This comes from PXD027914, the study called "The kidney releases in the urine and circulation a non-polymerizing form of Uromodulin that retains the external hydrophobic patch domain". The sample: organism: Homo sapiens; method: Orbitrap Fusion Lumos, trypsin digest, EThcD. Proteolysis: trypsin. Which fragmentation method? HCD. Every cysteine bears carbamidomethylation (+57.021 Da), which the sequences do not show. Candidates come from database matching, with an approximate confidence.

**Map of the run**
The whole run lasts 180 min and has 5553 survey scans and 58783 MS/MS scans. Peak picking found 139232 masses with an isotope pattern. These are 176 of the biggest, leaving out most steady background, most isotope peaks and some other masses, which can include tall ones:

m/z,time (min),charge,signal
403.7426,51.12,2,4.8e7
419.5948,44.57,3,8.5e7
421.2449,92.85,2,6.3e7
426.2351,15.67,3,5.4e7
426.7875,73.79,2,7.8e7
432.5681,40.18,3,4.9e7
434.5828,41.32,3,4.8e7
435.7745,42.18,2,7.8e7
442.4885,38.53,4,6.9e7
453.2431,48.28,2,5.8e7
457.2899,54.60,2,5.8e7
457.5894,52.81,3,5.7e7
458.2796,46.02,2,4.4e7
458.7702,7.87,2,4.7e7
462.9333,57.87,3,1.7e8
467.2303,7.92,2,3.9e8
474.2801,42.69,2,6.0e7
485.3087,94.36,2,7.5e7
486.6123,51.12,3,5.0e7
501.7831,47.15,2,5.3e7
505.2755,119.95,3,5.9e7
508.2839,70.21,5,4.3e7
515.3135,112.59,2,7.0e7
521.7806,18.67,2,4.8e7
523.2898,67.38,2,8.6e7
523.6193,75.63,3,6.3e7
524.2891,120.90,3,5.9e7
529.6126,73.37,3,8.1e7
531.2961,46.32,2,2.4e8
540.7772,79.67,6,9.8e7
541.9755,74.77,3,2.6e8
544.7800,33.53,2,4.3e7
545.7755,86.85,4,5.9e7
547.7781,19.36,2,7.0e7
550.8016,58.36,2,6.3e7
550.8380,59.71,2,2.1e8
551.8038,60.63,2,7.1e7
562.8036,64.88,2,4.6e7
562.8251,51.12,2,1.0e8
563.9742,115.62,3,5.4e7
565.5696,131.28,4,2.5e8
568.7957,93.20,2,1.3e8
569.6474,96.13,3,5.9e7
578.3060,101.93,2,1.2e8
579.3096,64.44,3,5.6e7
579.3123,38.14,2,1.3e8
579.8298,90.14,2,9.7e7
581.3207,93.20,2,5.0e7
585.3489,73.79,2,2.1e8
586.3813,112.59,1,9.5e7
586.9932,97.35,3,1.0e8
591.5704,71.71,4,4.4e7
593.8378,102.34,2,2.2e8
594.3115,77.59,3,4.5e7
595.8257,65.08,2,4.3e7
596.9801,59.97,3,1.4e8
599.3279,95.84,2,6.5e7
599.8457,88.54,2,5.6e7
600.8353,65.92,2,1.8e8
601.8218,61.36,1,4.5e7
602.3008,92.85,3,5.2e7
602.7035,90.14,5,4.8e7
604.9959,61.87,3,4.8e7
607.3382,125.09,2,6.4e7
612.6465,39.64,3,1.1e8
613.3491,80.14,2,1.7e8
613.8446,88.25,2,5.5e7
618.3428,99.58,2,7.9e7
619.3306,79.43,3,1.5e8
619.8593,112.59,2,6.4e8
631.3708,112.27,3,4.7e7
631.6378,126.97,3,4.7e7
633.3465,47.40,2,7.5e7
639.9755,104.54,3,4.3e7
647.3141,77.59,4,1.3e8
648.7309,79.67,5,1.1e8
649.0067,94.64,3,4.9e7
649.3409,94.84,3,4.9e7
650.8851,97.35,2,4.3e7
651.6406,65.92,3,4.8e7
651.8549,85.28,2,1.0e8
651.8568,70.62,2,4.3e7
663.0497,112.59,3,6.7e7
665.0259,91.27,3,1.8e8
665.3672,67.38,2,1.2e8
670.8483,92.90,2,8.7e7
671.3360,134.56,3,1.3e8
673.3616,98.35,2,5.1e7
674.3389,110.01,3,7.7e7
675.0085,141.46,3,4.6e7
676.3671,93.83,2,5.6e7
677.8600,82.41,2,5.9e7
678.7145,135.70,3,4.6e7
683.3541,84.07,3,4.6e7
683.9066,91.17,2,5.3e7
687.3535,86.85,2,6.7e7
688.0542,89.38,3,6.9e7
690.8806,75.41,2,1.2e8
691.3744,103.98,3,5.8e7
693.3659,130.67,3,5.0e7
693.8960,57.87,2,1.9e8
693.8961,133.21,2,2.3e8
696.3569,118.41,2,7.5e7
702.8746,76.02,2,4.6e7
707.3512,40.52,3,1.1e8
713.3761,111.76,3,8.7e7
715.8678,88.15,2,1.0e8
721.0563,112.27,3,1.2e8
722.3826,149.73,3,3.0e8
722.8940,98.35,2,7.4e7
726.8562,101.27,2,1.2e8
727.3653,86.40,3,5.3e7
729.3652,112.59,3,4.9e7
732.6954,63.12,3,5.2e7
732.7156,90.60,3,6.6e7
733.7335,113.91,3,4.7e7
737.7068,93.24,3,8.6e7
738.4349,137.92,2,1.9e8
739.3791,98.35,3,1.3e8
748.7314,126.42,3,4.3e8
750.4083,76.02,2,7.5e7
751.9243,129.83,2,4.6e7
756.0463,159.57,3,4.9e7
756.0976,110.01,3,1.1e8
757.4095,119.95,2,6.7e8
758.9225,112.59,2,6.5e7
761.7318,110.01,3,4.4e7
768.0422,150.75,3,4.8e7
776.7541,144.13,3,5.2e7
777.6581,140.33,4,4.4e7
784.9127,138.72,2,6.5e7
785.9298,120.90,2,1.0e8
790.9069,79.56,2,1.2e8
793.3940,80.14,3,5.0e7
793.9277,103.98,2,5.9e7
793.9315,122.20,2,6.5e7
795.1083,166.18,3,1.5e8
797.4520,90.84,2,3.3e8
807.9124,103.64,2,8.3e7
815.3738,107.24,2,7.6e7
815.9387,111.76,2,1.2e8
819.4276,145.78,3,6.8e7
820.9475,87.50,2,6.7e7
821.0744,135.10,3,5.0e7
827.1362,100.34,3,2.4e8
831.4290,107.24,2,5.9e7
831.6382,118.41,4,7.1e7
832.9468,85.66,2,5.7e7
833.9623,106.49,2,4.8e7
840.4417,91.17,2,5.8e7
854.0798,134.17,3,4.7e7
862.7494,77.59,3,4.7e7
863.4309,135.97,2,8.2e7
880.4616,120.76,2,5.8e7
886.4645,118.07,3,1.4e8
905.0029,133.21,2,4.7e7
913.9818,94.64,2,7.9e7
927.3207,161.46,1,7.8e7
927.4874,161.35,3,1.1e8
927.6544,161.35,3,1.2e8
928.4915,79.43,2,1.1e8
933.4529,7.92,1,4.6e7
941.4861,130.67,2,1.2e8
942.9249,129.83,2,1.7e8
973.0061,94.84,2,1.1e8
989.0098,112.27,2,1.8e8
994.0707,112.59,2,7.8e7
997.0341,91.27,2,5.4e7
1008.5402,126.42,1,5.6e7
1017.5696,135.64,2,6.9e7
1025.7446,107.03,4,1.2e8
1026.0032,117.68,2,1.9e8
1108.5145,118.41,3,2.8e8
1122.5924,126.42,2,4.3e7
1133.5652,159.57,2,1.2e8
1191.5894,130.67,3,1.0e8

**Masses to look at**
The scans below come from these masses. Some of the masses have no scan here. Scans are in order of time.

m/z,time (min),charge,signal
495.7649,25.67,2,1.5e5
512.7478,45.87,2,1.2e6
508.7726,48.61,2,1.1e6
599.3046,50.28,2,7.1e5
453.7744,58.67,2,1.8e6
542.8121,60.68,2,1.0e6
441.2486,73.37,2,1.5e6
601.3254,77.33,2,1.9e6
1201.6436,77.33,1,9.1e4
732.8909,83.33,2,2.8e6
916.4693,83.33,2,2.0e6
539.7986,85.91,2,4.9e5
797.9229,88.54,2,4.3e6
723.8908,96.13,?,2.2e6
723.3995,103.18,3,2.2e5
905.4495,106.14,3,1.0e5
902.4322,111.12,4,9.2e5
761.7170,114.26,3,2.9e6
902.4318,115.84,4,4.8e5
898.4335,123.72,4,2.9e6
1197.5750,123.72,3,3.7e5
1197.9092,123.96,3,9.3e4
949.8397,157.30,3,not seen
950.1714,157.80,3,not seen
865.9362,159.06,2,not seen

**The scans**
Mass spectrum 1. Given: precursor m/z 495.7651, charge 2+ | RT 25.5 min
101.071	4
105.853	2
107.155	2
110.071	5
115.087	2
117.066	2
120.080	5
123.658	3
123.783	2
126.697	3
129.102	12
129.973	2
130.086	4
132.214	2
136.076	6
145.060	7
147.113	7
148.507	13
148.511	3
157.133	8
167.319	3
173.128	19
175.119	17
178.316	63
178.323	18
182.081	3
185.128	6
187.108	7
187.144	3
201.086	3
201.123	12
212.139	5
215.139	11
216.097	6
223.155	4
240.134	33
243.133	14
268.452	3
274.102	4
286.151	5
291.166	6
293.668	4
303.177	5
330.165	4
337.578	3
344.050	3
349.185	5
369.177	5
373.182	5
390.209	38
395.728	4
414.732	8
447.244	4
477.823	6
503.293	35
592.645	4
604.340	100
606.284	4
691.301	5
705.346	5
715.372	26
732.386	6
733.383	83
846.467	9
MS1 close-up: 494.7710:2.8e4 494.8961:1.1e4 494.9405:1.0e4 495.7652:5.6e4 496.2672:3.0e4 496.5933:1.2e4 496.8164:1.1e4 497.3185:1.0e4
Candidate sequences: {"GSLETLSQR": "99%"}
Peak identities: y1 = 175.12, y2 = 303.18, y3 = 390.21, y4 = 503.29, y5 = 604.34, y6 = 733.38, y7 = 846.47, b2 = 145.06, y2-NH3 = 286.15, y3-NH3 = 373.18, y5-H2O^2 = 293.67, y6-H2O = 715.37, y7-H2O^2 = 414.73, b3-H2O = 240.13, b4-H2O = 369.18, a2 = 117.07, internal SL-CO = 173.13, internal TL-CO = 187.14, internal SL = 201.12, internal TL = 215.14, internal SQ = 216.10, internal LE = 243.13, internal SLE = 330.17, Imm-Q = 101.07

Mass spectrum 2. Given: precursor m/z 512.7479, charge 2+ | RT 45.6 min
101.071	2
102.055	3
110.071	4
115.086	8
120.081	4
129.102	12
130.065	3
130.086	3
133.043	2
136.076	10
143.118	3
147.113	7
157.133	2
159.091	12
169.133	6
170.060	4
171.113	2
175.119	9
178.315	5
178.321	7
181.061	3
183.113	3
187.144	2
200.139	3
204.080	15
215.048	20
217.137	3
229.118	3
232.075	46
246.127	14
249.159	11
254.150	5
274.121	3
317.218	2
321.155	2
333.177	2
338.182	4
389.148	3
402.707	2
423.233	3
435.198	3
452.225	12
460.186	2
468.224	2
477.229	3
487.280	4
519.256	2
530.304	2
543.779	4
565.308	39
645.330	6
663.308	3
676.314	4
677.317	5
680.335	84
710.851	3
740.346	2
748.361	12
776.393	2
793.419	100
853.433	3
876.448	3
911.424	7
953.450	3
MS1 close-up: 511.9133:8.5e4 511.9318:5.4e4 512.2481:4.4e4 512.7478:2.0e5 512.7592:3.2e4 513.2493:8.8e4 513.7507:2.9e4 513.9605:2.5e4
Candidate sequences: {"ACIDINYR": "99%"}
Peak identities: y1 = 175.12, y2 = 338.18, y3 = 452.23, y4 = 565.31, y5 = 680.34, y6 = 793.42, y7 = 953.45, y7^2 = 477.23, b2 = 232.08, b4 = 460.19, y2-NH3 = 321.16, y3-NH3 = 435.20, y5-NH3 = 663.31, y6-NH3 = 776.39, y7-H2O^2 = 468.22, a2 = 204.08, internal ID = 229.12, internal CI-CO = 246.13, internal CI = 274.12, internal CID = 389.15, Imm-C(cam) = 133.04, Imm-Y = 136.08
Probably mixed in: IYGTAWADK [z=2] - y1 = 147.11, y3 = 333.18, y4 = 519.26, y7 = 748.36, y8 = 911.42

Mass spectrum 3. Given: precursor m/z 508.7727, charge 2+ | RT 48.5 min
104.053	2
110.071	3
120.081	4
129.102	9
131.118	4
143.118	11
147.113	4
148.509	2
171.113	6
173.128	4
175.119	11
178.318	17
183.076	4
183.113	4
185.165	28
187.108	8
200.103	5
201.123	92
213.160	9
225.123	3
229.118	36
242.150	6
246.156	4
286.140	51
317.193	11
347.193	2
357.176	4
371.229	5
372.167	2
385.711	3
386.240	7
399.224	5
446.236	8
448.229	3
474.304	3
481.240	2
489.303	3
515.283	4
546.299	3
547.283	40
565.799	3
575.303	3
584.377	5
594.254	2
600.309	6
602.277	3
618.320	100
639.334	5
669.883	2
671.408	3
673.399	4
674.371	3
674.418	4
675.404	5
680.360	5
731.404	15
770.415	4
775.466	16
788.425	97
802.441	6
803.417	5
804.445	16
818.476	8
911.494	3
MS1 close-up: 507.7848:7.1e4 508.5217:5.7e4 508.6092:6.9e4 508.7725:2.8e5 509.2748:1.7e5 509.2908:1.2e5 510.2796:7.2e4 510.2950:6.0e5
Candidate sequences: {"DLGLATEAAR": "99%"}
Peak identities: y1 = 175.12, y2 = 246.16, y3 = 317.19, y4 = 446.24, y5 = 547.28, y6 = 618.32, y7 = 731.40, y8 = 788.43, b2 = 229.12, b3 = 286.14, b4 = 399.22, y6-H2O = 600.31, y8-H2O = 770.42, y8-H2O^2 = 385.71, a2 = 201.12, a4 = 371.23, internal LG-CO = 143.12, internal LG = 171.11, internal GLA = 242.15

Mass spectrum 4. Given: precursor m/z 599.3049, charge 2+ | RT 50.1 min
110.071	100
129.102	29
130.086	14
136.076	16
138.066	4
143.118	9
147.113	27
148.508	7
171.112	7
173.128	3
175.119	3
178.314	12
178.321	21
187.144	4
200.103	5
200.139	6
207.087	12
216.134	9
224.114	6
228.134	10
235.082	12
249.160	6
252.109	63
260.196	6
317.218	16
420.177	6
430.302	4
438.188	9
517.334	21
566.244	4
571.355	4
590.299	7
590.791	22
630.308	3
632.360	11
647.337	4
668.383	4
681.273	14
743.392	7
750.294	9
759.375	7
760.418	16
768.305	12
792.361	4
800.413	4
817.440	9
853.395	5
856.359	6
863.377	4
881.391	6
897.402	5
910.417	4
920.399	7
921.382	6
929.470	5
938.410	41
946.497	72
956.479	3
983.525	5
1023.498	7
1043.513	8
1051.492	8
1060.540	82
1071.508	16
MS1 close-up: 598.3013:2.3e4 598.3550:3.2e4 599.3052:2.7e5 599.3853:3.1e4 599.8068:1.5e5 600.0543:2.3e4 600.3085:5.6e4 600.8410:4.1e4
Candidate sequences: {"HNWQDSLGIK": "99%"}
Peak identities: y1 = 147.11, y2 = 260.20, y3 = 317.22, y4 = 430.30, y5 = 517.33, y6 = 632.36, y7 = 760.42, y8 = 946.50, y9 = 1060.54, b2 = 252.11, b3 = 438.19, b4 = 566.24, b5 = 681.27, b6 = 768.31, b7 = 881.39, b8 = 938.41, b9 = 1051.49, y1-H2O = 129.10, y1-NH3 = 130.09, y7-NH3 = 743.39, y8-NH3 = 929.47, y9-NH3 = 1043.51, b2-NH3 = 235.08, b3-H2O = 420.18, b6-H2O = 750.29, b7-H2O = 863.38, b8-H2O = 920.40, b8-NH3 = 921.38, a2 = 224.11, a7 = 853.40, a8 = 910.42, a9 = 1023.50, parent-H2O^2 = 590.30, parent-NH3^2 = 590.79, internal LG-CO = 143.12, internal LG = 171.11, Imm-H = 110.07

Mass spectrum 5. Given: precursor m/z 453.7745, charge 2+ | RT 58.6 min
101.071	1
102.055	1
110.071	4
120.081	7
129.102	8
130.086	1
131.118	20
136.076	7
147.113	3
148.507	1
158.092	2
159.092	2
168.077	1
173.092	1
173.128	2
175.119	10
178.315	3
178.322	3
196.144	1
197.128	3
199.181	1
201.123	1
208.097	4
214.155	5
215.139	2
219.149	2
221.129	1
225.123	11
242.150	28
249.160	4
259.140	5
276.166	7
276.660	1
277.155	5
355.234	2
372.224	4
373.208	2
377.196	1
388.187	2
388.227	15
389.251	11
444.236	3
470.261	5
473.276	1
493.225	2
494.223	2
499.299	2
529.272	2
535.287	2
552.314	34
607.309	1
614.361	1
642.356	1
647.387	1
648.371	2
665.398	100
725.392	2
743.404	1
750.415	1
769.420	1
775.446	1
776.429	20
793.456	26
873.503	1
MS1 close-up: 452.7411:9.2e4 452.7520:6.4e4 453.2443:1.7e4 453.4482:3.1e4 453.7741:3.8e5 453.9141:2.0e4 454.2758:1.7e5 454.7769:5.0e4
Candidate sequences: {"IQLYLTR": "50%", "IQLYITR": "50%"}
Peak identities for the leading candidate: y1 = 175.12, y2 = 276.17, y3 = 389.25, y4 = 552.31, y4^2 = 276.66, y5 = 665.40, y6 = 793.46, b2 = 242.15, b3 = 355.23, y1-NH3 = 158.09, y2-NH3 = 259.14, y3-NH3 = 372.22, y4-NH3 = 535.29, y5-H2O = 647.39, y5-NH3 = 648.37, y6-H2O = 775.45, y6-NH3 = 776.43, y6-H2O^2 = 388.23, b2-NH3 = 225.12, a2 = 214.16, internal LT-H2O = 197.13, internal LT = 215.14, internal LY-CO = 249.16, internal LY = 277.16, Imm-Q = 101.07, Imm-Y = 136.08

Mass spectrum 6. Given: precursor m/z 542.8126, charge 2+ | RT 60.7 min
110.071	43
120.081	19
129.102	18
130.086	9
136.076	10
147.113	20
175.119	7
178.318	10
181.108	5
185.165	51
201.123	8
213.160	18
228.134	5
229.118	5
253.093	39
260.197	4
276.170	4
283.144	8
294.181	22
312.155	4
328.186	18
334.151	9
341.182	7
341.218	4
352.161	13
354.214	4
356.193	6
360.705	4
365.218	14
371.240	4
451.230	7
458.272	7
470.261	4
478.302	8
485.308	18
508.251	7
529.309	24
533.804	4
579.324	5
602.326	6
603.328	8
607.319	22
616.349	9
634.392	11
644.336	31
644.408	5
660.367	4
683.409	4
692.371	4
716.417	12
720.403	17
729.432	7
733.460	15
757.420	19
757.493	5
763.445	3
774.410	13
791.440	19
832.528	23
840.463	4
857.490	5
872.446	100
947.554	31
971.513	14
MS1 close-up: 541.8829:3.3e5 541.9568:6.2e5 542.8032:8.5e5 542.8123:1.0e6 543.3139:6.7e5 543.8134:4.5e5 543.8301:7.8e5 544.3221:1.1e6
Candidate sequences: {"HDVVGVLAFK": "99%"}
Peak identities: y1 = 147.11, y2 = 294.18, y3 = 365.22, y4 = 478.30, y6 = 634.39, y7 = 733.46, y8 = 832.53, y9 = 947.55, b2 = 253.09, b3 = 352.16, b4 = 451.23, b5 = 508.25, b6 = 607.32, b7 = 720.40, b7^2 = 360.71, b8 = 791.44, y1-H2O = 129.10, y1-NH3 = 130.09, y2-H2O = 276.17, b3-H2O = 334.15, a6 = 579.32, a8 = 763.45, parent-H2O^2 = 533.80, internal VL-CO = 185.17, internal VL = 213.16, internal GVLA = 341.22, Imm-H = 110.07, Imm-F = 120.08

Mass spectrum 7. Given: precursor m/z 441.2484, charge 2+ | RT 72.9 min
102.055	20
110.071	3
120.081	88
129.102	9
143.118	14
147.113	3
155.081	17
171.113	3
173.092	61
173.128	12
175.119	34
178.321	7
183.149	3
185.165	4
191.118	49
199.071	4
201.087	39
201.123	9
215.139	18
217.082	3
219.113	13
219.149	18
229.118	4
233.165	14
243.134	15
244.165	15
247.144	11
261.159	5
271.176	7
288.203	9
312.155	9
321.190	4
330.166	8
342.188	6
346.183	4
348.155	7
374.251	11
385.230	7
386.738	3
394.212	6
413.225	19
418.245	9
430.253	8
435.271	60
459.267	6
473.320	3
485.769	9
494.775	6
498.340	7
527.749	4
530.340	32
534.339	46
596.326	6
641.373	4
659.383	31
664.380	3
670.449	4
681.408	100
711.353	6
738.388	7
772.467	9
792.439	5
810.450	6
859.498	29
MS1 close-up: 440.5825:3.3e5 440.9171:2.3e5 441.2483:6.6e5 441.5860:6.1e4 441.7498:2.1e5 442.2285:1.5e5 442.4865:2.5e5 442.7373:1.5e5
Candidate sequences: {"AEFVFIR": "99%"}
Peak identities: y1 = 175.12, y2 = 288.20, y3 = 435.27, y4 = 534.34, y5 = 681.41, y6 = 810.45, b2 = 201.09, b3 = 348.16, y2-NH3 = 271.18, y3-NH3 = 418.25, y5-NH3 = 664.38, y6-H2O = 792.44, a2 = 173.09, internal FV-CO = 219.15, internal FI-CO = 233.17, internal FV = 247.14, internal FI = 261.16, internal FVF = 394.21, Imm-E = 102.06, Imm-F = 120.08

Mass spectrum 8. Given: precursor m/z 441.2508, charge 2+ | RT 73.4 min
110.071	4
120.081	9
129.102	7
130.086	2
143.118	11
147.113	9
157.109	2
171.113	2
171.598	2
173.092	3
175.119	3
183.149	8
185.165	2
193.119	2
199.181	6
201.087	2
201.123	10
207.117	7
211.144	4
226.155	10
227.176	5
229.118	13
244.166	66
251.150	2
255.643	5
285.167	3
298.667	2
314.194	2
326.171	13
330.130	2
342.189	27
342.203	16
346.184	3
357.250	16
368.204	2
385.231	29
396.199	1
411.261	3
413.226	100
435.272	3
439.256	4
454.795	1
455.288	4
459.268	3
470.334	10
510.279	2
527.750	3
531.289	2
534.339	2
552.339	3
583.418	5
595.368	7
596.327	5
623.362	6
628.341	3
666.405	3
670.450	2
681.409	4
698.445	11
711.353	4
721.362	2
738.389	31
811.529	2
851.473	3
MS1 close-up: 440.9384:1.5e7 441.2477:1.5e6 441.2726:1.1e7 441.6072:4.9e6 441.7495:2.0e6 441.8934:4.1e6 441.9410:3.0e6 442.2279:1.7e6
Candidate sequences: {"AEFVFIR": "45%"}
Peak identities: y1 = 175.12, y3 = 435.27, y4 = 534.34, y5 = 681.41, b2 = 201.09, y1-H2O = 157.11, a2 = 173.09, Imm-F = 120.08

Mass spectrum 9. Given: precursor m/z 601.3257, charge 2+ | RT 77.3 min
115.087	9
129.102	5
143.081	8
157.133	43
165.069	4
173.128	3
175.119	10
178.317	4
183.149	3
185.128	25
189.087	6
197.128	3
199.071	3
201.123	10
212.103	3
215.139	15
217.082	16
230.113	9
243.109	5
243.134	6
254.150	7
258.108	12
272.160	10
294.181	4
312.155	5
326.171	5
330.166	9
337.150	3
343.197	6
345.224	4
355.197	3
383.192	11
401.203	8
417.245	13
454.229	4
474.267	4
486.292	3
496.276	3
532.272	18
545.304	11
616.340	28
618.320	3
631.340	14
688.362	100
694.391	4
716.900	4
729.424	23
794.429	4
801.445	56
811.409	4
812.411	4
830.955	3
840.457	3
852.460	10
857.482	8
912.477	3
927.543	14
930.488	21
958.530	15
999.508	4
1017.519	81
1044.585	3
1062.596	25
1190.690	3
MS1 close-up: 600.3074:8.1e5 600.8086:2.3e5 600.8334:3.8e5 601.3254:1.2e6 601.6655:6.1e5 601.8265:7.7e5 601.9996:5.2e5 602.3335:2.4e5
Candidate sequences: {"ALSELGVDLER": "99%"}
Peak identities: y1 = 175.12, y3 = 417.25, y4 = 532.27, y5 = 631.34, y6 = 688.36, y7 = 801.45, y8 = 930.49, y9 = 1017.52, b2 = 185.13, b3 = 272.16, b4 = 401.20, y8-H2O = 912.48, y9-H2O = 999.51, b3-H2O = 254.15, b4-H2O = 383.19, b5-H2O = 496.28, a2 = 157.13, internal LS-CO = 173.13, internal SE-CO = 189.09, internal SE-H2O = 199.07, internal LS = 201.12, internal EL-CO = 215.14, internal SE = 217.08, internal EL = 243.13, internal LSE-H2O = 312.16, internal LSE = 330.17

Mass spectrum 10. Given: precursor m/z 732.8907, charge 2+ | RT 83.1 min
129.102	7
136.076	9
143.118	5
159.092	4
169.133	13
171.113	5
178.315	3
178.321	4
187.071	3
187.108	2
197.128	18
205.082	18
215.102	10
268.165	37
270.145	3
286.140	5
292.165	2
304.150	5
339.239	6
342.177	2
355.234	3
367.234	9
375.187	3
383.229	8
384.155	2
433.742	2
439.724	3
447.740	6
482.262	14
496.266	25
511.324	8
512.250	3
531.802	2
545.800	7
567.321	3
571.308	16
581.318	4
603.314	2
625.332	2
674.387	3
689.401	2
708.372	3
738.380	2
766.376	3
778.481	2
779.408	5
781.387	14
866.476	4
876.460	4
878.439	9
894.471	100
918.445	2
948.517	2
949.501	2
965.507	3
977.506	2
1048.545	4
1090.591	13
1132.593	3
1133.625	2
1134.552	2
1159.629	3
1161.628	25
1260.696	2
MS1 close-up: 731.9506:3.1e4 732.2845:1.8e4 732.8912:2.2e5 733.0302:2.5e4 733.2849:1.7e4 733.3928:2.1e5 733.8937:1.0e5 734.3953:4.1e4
Candidate sequences: {"YGYKPTAIPVAVDA": "99%"}
Peak identities: y2 = 205.08, y3 = 304.15, y4 = 375.19, y6 = 571.31, b3 = 384.16, b4 = 512.25, b7 = 781.39, b8 = 894.47, b8^2 = 447.74, b9^2 = 496.27, b10 = 1090.59, b10^2 = 545.80, b11 = 1161.63, b11^2 = 581.32, b12 = 1260.70, y2-H2O = 187.07, y3-H2O = 286.14, b8-H2O = 876.46, a8 = 866.48, internal VA-CO = 143.12, internal PV-CO = 169.13, internal VA = 171.11, internal VD-CO = 187.11, internal PV = 197.13, internal VD = 215.10, internal PVA = 268.17, internal PTA = 270.15, internal YK = 292.17, internal PVAV = 367.23, internal PTAI = 383.23, internal PVAVD = 482.26, Imm-Y = 136.08

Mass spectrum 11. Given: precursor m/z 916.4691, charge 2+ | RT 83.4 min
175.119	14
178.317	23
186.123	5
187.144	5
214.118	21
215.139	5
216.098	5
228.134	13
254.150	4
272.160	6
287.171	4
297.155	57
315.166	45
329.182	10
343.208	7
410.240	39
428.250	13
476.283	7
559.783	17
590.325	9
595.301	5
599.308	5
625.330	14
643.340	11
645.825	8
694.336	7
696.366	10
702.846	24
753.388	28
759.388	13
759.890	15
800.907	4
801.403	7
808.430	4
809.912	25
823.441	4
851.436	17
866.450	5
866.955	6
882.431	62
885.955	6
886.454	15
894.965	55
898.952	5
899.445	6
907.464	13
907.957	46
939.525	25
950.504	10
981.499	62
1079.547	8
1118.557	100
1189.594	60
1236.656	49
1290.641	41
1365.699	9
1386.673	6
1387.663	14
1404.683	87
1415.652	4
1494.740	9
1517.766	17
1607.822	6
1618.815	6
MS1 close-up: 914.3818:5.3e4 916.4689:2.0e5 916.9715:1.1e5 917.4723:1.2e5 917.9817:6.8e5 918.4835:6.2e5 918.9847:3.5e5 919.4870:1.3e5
Candidate sequences: {"[Carbamyl]-GITINTAHVEYNSTIR": "85%"}
Peak identities: y1 = 175.12, y4 = 476.28, y5 = 590.33, y6 = 753.39, y7 = 882.43, y8 = 981.50, y9 = 1118.56, y9^2 = 559.78, y10 = 1189.59, y10^2 = 595.30, y11 = 1290.64, y11^2 = 645.83, y12 = 1404.68, y12^2 = 702.85, y13 = 1517.77, y13^2 = 759.39, y14 = 1618.82, y14^2 = 809.91, y15^2 = 866.45, b2 = 214.12, b3 = 315.17, b4 = 428.25, b6 = 643.34, b8 = 851.44, b9 = 950.50, b10 = 1079.55, y12-H2O = 1386.67, y12-NH3 = 1387.66, y12-NH3^2 = 694.34, y14-H2O^2 = 800.91, y14-NH3^2 = 801.40, b3-H2O = 297.16, b4-H2O = 410.24, b6-H2O = 625.33, b7-H2O = 696.37, a2 = 186.12, a3 = 287.17, a8 = 823.44, parent-H2O^2 = 907.46, parent-NH3^2 = 907.96, internal IT-CO = 187.14, internal IT = 215.14, internal NT = 216.10, internal IN = 228.13, internal TIN = 329.18, y13^2 M+1 = 759.89, y15^2 M+1 = 866.96

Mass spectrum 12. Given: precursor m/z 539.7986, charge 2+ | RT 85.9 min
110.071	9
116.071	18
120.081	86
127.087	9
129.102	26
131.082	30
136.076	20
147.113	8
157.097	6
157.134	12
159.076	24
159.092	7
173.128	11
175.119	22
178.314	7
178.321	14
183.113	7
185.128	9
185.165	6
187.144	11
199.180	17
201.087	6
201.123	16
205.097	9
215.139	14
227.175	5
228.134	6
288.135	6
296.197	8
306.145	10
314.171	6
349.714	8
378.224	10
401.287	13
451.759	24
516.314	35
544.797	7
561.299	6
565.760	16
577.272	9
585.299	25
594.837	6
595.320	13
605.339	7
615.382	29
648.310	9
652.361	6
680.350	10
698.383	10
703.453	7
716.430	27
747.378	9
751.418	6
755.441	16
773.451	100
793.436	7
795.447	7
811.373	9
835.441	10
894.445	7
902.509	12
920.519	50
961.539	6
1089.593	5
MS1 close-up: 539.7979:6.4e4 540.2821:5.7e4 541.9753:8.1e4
Candidate sequences: {"SAFGTVDLLR": "99%"}
Peak identities: y1 = 175.12, y3 = 401.29, y4 = 516.31, y5 = 615.38, y6 = 716.43, y7 = 773.45, y8 = 920.52, b2 = 159.08, b3 = 306.15, y6-H2O^2 = 349.71, y7-H2O = 755.44, y7-H2O^2 = 378.22, y8-H2O = 902.51, y8-H2O^2 = 451.76, b3-H2O = 288.14, a2 = 131.08, internal TV-CO = 173.13, internal TV-H2O = 183.11, internal LL-CO = 199.18, internal TV = 201.12, internal FG = 205.10, internal LL = 227.18, Imm-F = 120.08

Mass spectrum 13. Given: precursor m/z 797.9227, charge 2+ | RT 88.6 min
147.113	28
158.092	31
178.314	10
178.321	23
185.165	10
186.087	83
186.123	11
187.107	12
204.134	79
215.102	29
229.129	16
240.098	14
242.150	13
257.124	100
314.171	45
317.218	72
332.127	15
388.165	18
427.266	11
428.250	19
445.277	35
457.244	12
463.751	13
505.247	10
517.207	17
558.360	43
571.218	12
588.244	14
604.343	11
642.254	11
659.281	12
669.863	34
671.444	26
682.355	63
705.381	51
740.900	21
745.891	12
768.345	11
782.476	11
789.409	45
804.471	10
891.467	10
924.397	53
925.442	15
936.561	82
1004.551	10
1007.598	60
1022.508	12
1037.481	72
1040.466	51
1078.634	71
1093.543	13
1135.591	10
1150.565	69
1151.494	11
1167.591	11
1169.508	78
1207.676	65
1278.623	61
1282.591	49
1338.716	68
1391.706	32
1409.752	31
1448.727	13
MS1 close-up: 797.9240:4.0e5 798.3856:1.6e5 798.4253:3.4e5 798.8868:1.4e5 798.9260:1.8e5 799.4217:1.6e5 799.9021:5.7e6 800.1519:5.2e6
Candidate sequences: {"NAAMEAAHQILQLGK": "99%"}
Peak identities: y1 = 147.11, y2 = 204.13, y3 = 317.22, y4 = 445.28, y5 = 558.36, y6 = 671.44, y8 = 936.56, y9 = 1007.60, y10 = 1078.63, y11 = 1207.68, y11^2 = 604.34, y12 = 1338.72, y12^2 = 669.86, y13 = 1409.75, y13^2 = 705.38, y14^2 = 740.90, b2 = 186.09, b3 = 257.12, b4 = 388.17, b5 = 517.21, b6 = 588.24, b7 = 659.28, b9 = 924.40, b10 = 1037.48, b11 = 1150.57, b12 = 1278.62, b13 = 1391.71, b14 = 1448.73, y2-H2O = 186.12, y2-NH3 = 187.11, y4-H2O = 427.27, y4-NH3 = 428.25, y7-NH3 = 782.48, b3-NH3 = 240.10, b6-NH3 = 571.22, b7-NH3 = 642.25, a2 = 158.09, a3 = 229.13, parent-NH3^2 = 789.41, internal QI = 242.15, internal AME = 332.13
Probably mixed in: VDVLEDENPGAFYK [z=2] - b2 = 215.10, b3 = 314.17, y3 = 457.24, y6 = 682.36, y8 = 925.44, y9 = 1040.47, y10 = 1169.51, y11 = 1282.59

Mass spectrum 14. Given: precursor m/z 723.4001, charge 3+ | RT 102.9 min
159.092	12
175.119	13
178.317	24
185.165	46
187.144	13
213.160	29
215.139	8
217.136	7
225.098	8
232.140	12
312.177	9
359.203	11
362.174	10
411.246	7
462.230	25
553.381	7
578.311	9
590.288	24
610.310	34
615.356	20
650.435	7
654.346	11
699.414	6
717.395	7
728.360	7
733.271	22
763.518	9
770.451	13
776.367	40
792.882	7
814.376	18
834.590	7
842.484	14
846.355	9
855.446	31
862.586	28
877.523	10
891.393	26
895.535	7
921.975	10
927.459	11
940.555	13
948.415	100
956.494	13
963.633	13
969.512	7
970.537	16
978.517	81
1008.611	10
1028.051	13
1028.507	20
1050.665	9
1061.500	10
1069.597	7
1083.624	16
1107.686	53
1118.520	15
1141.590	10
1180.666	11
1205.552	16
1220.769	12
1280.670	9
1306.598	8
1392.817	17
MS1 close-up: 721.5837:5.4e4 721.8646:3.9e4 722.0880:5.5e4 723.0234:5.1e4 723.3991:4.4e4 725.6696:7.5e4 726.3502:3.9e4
Candidate sequences: {"IVLARPLVTSGLGDWQTEGR": "99%"}
Peak identities: y1 = 175.12, y2 = 232.14, y4 = 462.23, y5 = 590.29, y6 = 776.37, y7 = 891.39, y8 = 948.42, y9 = 1061.50, y10 = 1118.52, y11 = 1205.55, y12 = 1306.60, y17^2 = 921.98, y18^2 = 978.52, y19^2 = 1028.05, b2 = 213.16, b5 = 553.38, b6 = 650.44, b7 = 763.52, b8 = 862.59, b9 = 963.63, b10 = 1050.67, b11 = 1107.69, b12 = 1220.77, b14 = 1392.82, y18-H2O^2 = 969.51, a2 = 185.17, a8 = 834.59, parent-H2O^3 = 717.40, Imm-W = 159.09
Probably mixed in: SHYCGQLNETLEGQEITLCGWVHR [z=4] - b2 = 225.10, y2 = 312.18, y3 = 411.25, y5 = 654.35, b6 = 733.27, y6 = 814.38, b7 = 846.36, y7 = 927.46, y8 = 1028.51, y9 = 1141.59

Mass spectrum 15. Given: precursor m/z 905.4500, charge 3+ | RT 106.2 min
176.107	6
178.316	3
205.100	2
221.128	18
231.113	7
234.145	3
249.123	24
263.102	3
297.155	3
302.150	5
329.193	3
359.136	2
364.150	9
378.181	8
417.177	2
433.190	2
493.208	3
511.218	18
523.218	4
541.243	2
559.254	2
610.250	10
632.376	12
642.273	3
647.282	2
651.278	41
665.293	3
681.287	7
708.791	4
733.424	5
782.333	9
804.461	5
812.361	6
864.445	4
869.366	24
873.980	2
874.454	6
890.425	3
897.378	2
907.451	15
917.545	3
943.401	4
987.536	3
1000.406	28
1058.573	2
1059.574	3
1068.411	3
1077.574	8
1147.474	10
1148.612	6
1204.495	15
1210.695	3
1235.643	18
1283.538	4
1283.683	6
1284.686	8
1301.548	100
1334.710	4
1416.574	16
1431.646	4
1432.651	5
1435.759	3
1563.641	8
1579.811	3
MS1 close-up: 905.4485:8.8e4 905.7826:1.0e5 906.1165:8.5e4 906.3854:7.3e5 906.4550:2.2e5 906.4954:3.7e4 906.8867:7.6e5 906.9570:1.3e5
Candidate sequences: {"LIGSFNHGSMANAMPQAIGAQAAFPGR": "60%"}
Peak identities: y3 = 329.19, y9 = 874.45, y10 = 987.54, y11 = 1058.57, y13 = 1283.68, b14 = 1431.65, y11 M+1 = 1059.57, y13 M+1 = 1284.69, b14 M+1 = 1432.65

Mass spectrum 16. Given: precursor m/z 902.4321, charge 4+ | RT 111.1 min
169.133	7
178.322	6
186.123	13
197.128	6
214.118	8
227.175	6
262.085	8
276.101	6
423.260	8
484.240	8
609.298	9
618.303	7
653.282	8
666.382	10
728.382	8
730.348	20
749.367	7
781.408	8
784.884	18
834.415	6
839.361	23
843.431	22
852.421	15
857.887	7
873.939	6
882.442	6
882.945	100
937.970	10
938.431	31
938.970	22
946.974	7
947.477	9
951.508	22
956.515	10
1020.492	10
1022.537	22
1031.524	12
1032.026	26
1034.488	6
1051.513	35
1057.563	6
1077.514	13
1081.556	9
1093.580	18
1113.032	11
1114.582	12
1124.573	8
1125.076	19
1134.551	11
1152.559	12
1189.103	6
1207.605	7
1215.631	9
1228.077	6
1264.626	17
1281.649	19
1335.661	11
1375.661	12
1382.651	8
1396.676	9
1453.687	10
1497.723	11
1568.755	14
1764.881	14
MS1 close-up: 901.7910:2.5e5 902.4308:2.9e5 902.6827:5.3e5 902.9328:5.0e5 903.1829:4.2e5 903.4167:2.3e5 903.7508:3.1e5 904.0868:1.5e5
Candidate sequences: {"NVMGHNWVLTTEANM[Oxidation]QPVATDGMAAGIDKDYLK": "99%"}
Peak identities: y3 = 423.26, y5 = 666.38, y6 = 781.41, y8 = 951.51, y10 = 1093.58, y12 = 1281.65, y13 = 1396.68, y14 = 1497.72, y14^2 = 749.37, y15 = 1568.76, y15^2 = 784.88, y16^2 = 834.42, y17 = 1764.88, y17^2 = 882.95, y18^2 = 946.97, y19^2 = 1020.49, y20^2 = 1077.51, y21^2 = 1113.03, y23^2 = 1228.08, b2 = 214.12, b6 = 653.28, b7 = 839.36, b8 = 938.43, b9 = 1051.51, b10 = 1152.56, b12 = 1382.65, b13 = 1453.69, b15^2 = 857.89, y11-NH3 = 1207.61, y12-NH3 = 1264.63, y17-H2O^2 = 873.94, y18-H2O^2 = 937.97, y26-H2O^2 = 1375.66, b9-NH3 = 1034.49, b10-H2O = 1134.55, b11-H2O^2 = 618.30, a2 = 186.12, a10 = 1124.57, internal PV-CO = 169.13, internal PV = 197.13, internal NM[Oxidation] = 262.09, internal M[Oxidation]Q = 276.10, internal PVATD = 484.24, y18^2 M+1 = 947.48
Probably mixed in: M[Oxidation]VFTSSADGGSYICTGTLLNNGNSPK [z=3] - y7 = 730.35, y8 = 843.43, y9 = 956.52, y10 = 1057.56, y11 = 1114.58, y12 = 1215.63

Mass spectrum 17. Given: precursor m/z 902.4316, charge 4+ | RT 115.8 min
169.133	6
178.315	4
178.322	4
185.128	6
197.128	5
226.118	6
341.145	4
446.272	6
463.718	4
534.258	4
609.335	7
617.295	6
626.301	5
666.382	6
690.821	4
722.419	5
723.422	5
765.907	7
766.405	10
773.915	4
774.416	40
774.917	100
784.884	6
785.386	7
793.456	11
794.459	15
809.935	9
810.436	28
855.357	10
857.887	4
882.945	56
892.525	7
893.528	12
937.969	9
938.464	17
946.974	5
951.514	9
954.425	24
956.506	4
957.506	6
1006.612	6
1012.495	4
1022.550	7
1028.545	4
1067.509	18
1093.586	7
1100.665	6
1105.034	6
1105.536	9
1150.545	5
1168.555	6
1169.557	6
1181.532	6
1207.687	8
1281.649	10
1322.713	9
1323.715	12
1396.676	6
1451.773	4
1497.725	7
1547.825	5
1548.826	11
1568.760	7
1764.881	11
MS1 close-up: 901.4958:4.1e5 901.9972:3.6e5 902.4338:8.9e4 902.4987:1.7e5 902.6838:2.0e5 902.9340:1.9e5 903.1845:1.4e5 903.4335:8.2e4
The same precursor as scan 16, but 5 min later. A modification may sit on another residue here, which would move the fragments between the two sites. The peaks in common include scan 16's y12, y13, y14, y15, y15^2, y17, y17^2 and y18^2.
Candidate sequences: {"NVM[Oxidation]GHNWVLTTEANMQPVATDGMAAGIDKDYLK": "99%"}
Peak identities: y5 = 666.38, y8 = 951.51, y9 = 1022.55, y10 = 1093.59, y12 = 1281.65, y13 = 1396.68, y14 = 1497.73, y15 = 1568.76, y15^2 = 784.88, y17 = 1764.88, y17^2 = 882.95, y18^2 = 946.97, y19^2 = 1012.50, y21^2 = 1105.03, y22^2 = 1169.56, b7 = 855.36, b8 = 954.43, b9 = 1067.51, b9^2 = 534.26, b10 = 1168.56, b15^2 = 857.89, y18-H2O^2 = 937.97, y18-NH3^2 = 938.46, b10-H2O = 1150.55, b11-H2O^2 = 626.30, b12-H2O^2 = 690.82, y15^2 M+1 = 785.39, y21^2 M+1 = 1105.54
Probably mixed in: LAAPQDNSLVALYGITR [z=2] - b2 = 185.13, y4 = 446.27, y5 = 609.34, y6 = 722.42, y7 = 793.46, y8 = 892.53

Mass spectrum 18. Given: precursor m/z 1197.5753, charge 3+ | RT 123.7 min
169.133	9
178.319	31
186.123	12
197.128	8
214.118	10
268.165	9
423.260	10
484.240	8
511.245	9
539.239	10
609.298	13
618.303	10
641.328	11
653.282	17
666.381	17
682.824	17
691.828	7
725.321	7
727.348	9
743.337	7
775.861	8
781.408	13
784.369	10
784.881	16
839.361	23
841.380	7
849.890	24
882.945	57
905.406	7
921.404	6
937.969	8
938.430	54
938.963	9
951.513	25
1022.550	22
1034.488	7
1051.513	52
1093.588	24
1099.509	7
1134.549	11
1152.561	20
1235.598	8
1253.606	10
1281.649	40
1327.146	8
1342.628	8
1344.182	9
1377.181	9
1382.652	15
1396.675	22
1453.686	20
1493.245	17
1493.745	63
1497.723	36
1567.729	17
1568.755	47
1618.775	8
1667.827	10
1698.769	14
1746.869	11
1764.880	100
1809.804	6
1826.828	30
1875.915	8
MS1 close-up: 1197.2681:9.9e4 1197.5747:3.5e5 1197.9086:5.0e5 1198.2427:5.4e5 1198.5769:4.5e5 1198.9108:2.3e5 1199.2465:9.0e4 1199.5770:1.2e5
Compared with scan 17, the neutral mass is about 15.99 Da lighter. Recurring here: that scan's y10, y12, y13, y14, y15, y15^2, y17 and y17^2. Moved by the same mass, divided by the ion's charge: scan 17's b7 to 839.36, b8 to 938.43, b9 to 1051.51, b10 to 1152.56, b15^2 to 849.89.
Candidate sequences: {"NVMGHNWVLTTEANMQPVATDGMAAGIDKDYLK": "99%"}
Peak identities: y3 = 423.26, y5 = 666.38, y6 = 781.41, y8 = 951.51, y9 = 1022.55, y10 = 1093.59, y12 = 1281.65, y12^2 = 641.33, y13 = 1396.68, y14 = 1497.72, y15 = 1568.76, y15^2 = 784.88, y16 = 1667.83, y17 = 1764.88, y17^2 = 882.95, y25^2 = 1327.15, b2 = 214.12, b5 = 539.24, b6 = 653.28, b7 = 839.36, b8 = 938.43, b9 = 1051.51, b10 = 1152.56, b11 = 1253.61, b12 = 1382.65, b12^2 = 691.83, b13 = 1453.69, b13^2 = 727.35, b14 = 1567.73, b14^2 = 784.37, b15 = 1698.77, b15^2 = 849.89, b16 = 1826.83, y17-H2O = 1746.87, y18-NH3 = 1875.92, y18-H2O^2 = 937.97, b8-NH3 = 921.40, b9-NH3 = 1034.49, b10-H2O = 1134.55, b11-H2O = 1235.60, b11-H2O^2 = 618.30, b12-H2O^2 = 682.82, b14-NH3^2 = 775.86, b15-NH3^2 = 841.38, b16-NH3 = 1809.80, b16-NH3^2 = 905.41, a2 = 186.12, a5 = 511.25, internal PV-CO = 169.13, internal PV = 197.13, internal PVA = 268.17, internal PVATD = 484.24

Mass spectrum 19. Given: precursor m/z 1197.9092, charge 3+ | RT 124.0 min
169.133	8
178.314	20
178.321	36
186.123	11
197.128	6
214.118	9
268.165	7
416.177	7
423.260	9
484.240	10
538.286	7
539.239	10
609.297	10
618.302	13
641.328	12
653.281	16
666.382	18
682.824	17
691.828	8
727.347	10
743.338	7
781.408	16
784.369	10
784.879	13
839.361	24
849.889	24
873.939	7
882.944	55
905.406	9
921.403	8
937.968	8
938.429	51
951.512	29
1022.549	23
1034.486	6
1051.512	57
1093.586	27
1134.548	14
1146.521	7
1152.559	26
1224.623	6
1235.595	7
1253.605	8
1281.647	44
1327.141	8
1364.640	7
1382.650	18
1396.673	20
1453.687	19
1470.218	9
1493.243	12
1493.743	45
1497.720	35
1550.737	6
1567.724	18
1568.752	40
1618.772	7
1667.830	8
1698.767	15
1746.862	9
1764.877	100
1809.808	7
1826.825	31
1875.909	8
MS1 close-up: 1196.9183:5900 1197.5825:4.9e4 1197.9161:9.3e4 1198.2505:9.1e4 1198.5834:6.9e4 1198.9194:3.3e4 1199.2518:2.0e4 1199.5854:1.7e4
Candidate sequences: {"NVMGHNWVLTTEANMQPVATDGMAAGIDKDYLK at M+1": "99%"}
Peak identities: y3 = 423.26, y4 = 538.29, y5 = 666.38, y6 = 781.41, y8 = 951.51, y9 = 1022.55, y10 = 1093.59, y11 = 1224.62, y12 = 1281.65, y12^2 = 641.33, y13 = 1396.67, y14 = 1497.72, y15 = 1568.75, y15^2 = 784.88, y16 = 1667.83, y17 = 1764.88, y17^2 = 882.94, y25^2 = 1327.14, b2 = 214.12, b5 = 539.24, b6 = 653.28, b7 = 839.36, b8 = 938.43, b9 = 1051.51, b10 = 1152.56, b11 = 1253.61, b12 = 1382.65, b12^2 = 691.83, b13 = 1453.69, b13^2 = 727.35, b14 = 1567.72, b14^2 = 784.37, b15 = 1698.77, b15^2 = 849.89, b16 = 1826.83, y15-H2O = 1550.74, y17-H2O = 1746.86, y17-H2O^2 = 873.94, y18-NH3 = 1875.91, y18-H2O^2 = 937.97, b8-NH3 = 921.40, b9-NH3 = 1034.49, b10-H2O = 1134.55, b11-H2O = 1235.60, b11-H2O^2 = 618.30, b12-H2O = 1364.64, b12-H2O^2 = 682.82, b16-NH3 = 1809.81, b16-NH3^2 = 905.41, b21-H2O^2 = 1146.52, a2 = 186.12, internal PV-CO = 169.13, internal PV = 197.13, internal PVA = 268.17, internal TEAN = 416.18, internal PVATD = 484.24

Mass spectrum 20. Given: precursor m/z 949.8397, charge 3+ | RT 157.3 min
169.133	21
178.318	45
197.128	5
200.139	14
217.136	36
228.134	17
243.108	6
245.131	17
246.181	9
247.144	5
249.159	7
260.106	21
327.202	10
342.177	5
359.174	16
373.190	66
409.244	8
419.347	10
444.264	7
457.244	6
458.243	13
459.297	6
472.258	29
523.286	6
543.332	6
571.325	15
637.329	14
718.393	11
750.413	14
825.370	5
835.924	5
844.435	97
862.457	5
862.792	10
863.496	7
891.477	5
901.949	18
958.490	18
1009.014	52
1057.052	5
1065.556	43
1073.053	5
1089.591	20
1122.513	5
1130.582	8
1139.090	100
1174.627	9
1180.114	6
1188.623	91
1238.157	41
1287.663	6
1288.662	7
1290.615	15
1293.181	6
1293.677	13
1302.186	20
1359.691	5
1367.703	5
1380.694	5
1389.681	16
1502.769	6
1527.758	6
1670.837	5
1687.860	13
Candidate sequences: {"IMQVVFITLDPERDTPEILNNYVK": "99%"}
Peak identities: y2 = 246.18, y3 = 409.24, y4 = 523.29, y5 = 637.33, y6 = 750.41, y7 = 863.50, y9 = 1089.59, y14 = 1687.86, y14^2 = 844.44, y15^2 = 901.95, y16^2 = 958.49, y17^2 = 1009.01, y18^2 = 1065.56, y19^2 = 1139.09, y20^2 = 1188.62, y21^2 = 1238.16, y22^2 = 1302.19, y23^2 = 1367.70, b2 = 245.13, b3 = 373.19, b4 = 472.26, b5 = 571.33, b6 = 718.39, y11-H2O = 1287.66, y14-NH3 = 1670.84, y14-NH3^2 = 835.92, y19-NH3^2 = 1130.58, y20-NH3^2 = 1180.11, y22-H2O^2 = 1293.18, y22-NH3^2 = 1293.68, a2 = 217.14, a4 = 444.26, a5 = 543.33, internal QV-CO = 200.14, internal QV = 228.13, internal VF = 247.14, internal MQ = 260.11, internal QVV = 327.20, internal LNN = 342.18, internal MQV = 359.17, internal MQVV = 458.24, internal VVFI = 459.30, y11-H2O M+1 = 1288.66

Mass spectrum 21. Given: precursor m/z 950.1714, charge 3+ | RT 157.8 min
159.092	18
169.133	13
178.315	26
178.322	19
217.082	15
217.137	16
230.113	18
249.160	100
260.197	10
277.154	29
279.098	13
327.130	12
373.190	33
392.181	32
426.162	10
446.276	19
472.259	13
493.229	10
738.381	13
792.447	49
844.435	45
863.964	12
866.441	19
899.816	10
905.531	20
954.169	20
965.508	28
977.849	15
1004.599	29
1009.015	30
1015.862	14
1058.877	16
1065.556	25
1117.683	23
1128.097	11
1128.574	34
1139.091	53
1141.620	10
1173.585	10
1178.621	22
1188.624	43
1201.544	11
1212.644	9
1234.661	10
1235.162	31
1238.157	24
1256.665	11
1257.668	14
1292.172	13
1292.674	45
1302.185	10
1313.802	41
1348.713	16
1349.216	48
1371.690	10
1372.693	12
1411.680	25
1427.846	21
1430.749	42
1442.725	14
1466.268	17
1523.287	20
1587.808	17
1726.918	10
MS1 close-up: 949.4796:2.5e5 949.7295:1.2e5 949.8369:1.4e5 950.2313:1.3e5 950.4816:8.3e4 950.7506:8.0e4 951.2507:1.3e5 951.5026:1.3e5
Candidate sequences: {"IMQVVFITLDPERDTPEILNNYVK at M+1": "90%"}
Peak identities: y14^2 = 844.44, y17^2 = 1009.02, y18^2 = 1065.56, y19^2 = 1139.09, y20^2 = 1188.62, y21^2 = 1238.16, y22^2 = 1302.19, b3 = 373.19, b4 = 472.26, a2 = 217.14

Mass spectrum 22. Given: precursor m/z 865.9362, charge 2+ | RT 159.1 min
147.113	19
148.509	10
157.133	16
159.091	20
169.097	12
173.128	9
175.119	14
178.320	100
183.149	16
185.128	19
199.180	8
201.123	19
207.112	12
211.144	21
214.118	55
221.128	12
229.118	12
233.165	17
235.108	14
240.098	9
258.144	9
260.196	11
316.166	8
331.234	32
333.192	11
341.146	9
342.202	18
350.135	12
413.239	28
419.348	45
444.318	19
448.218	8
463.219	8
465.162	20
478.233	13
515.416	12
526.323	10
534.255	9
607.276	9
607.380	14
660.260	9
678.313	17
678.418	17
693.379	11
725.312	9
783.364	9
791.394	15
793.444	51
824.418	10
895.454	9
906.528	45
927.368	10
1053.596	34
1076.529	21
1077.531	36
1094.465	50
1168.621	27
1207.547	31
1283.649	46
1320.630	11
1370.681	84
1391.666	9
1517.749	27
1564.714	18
Candidate sequences: {"GGVFSDDFIDAYIALK": "99%"}
Peak identities: y1 = 147.11, y2 = 260.20, y3 = 331.23, y4 = 444.32, y5 = 607.38, y6 = 678.42, y7 = 793.44, y8 = 906.53, y9 = 1053.60, y10 = 1168.62, y11 = 1283.65, y12 = 1370.68, y13 = 1517.75, b3 = 214.12, b5 = 448.22, b7-H2O = 660.26, internal FSD = 350.14, internal IDAY = 463.22, internal FSDD = 465.16
Probably mixed in: AIAQVGTISANSDSSIGDIIAEAMEK [z=3] - b2 = 185.13, y4 = 478.23, y5 = 607.28, y6 = 678.31, y7 = 791.39, y10 = 1076.53

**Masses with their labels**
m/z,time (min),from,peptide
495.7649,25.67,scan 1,GSLETLSQR
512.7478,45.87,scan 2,ACIDINYR
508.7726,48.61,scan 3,DLGLATEAAR
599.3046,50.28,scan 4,HNWQDSLGIK
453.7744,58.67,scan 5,IQLYLTR (I or L uncertain)
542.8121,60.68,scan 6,HDVVGVLAFK
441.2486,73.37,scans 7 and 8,AEFVFIR
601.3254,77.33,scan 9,ALSELGVDLER
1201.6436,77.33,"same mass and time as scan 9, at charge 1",ALSELGVDLER
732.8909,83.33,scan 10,YGYKPTAIPVAVDA
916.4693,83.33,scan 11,[Carbamyl]-GITINTAHVEYNSTIR
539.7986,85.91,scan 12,SAFGTVDLLR
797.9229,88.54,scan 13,NAAMEAAHQILQLGK
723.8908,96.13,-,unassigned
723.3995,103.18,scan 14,IVLARPLVTSGLGDWQTEGR
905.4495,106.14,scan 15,LIGSFNHGSMANAMPQAIGAQAAFPGR (uncertain)
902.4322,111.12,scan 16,NVMGHNWVLTTEANM[Oxidation]QPVATDGMAAGIDKDYLK
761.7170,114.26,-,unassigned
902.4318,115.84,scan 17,NVM[Oxidation]GHNWVLTTEANMQPVATDGMAAGIDKDYLK
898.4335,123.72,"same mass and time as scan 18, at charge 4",NVMGHNWVLTTEANMQPVATDGMAAGIDKDYLK
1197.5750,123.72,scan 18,NVMGHNWVLTTEANMQPVATDGMAAGIDKDYLK
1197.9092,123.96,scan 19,NVMGHNWVLTTEANMQPVATDGMAAGIDKDYLK at M+1
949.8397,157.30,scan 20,IMQVVFITLDPERDTPEILNNYVK
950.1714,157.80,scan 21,IMQVVFITLDPERDTPEILNNYVK at M+1
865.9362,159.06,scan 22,GGVFSDDFIDAYIALK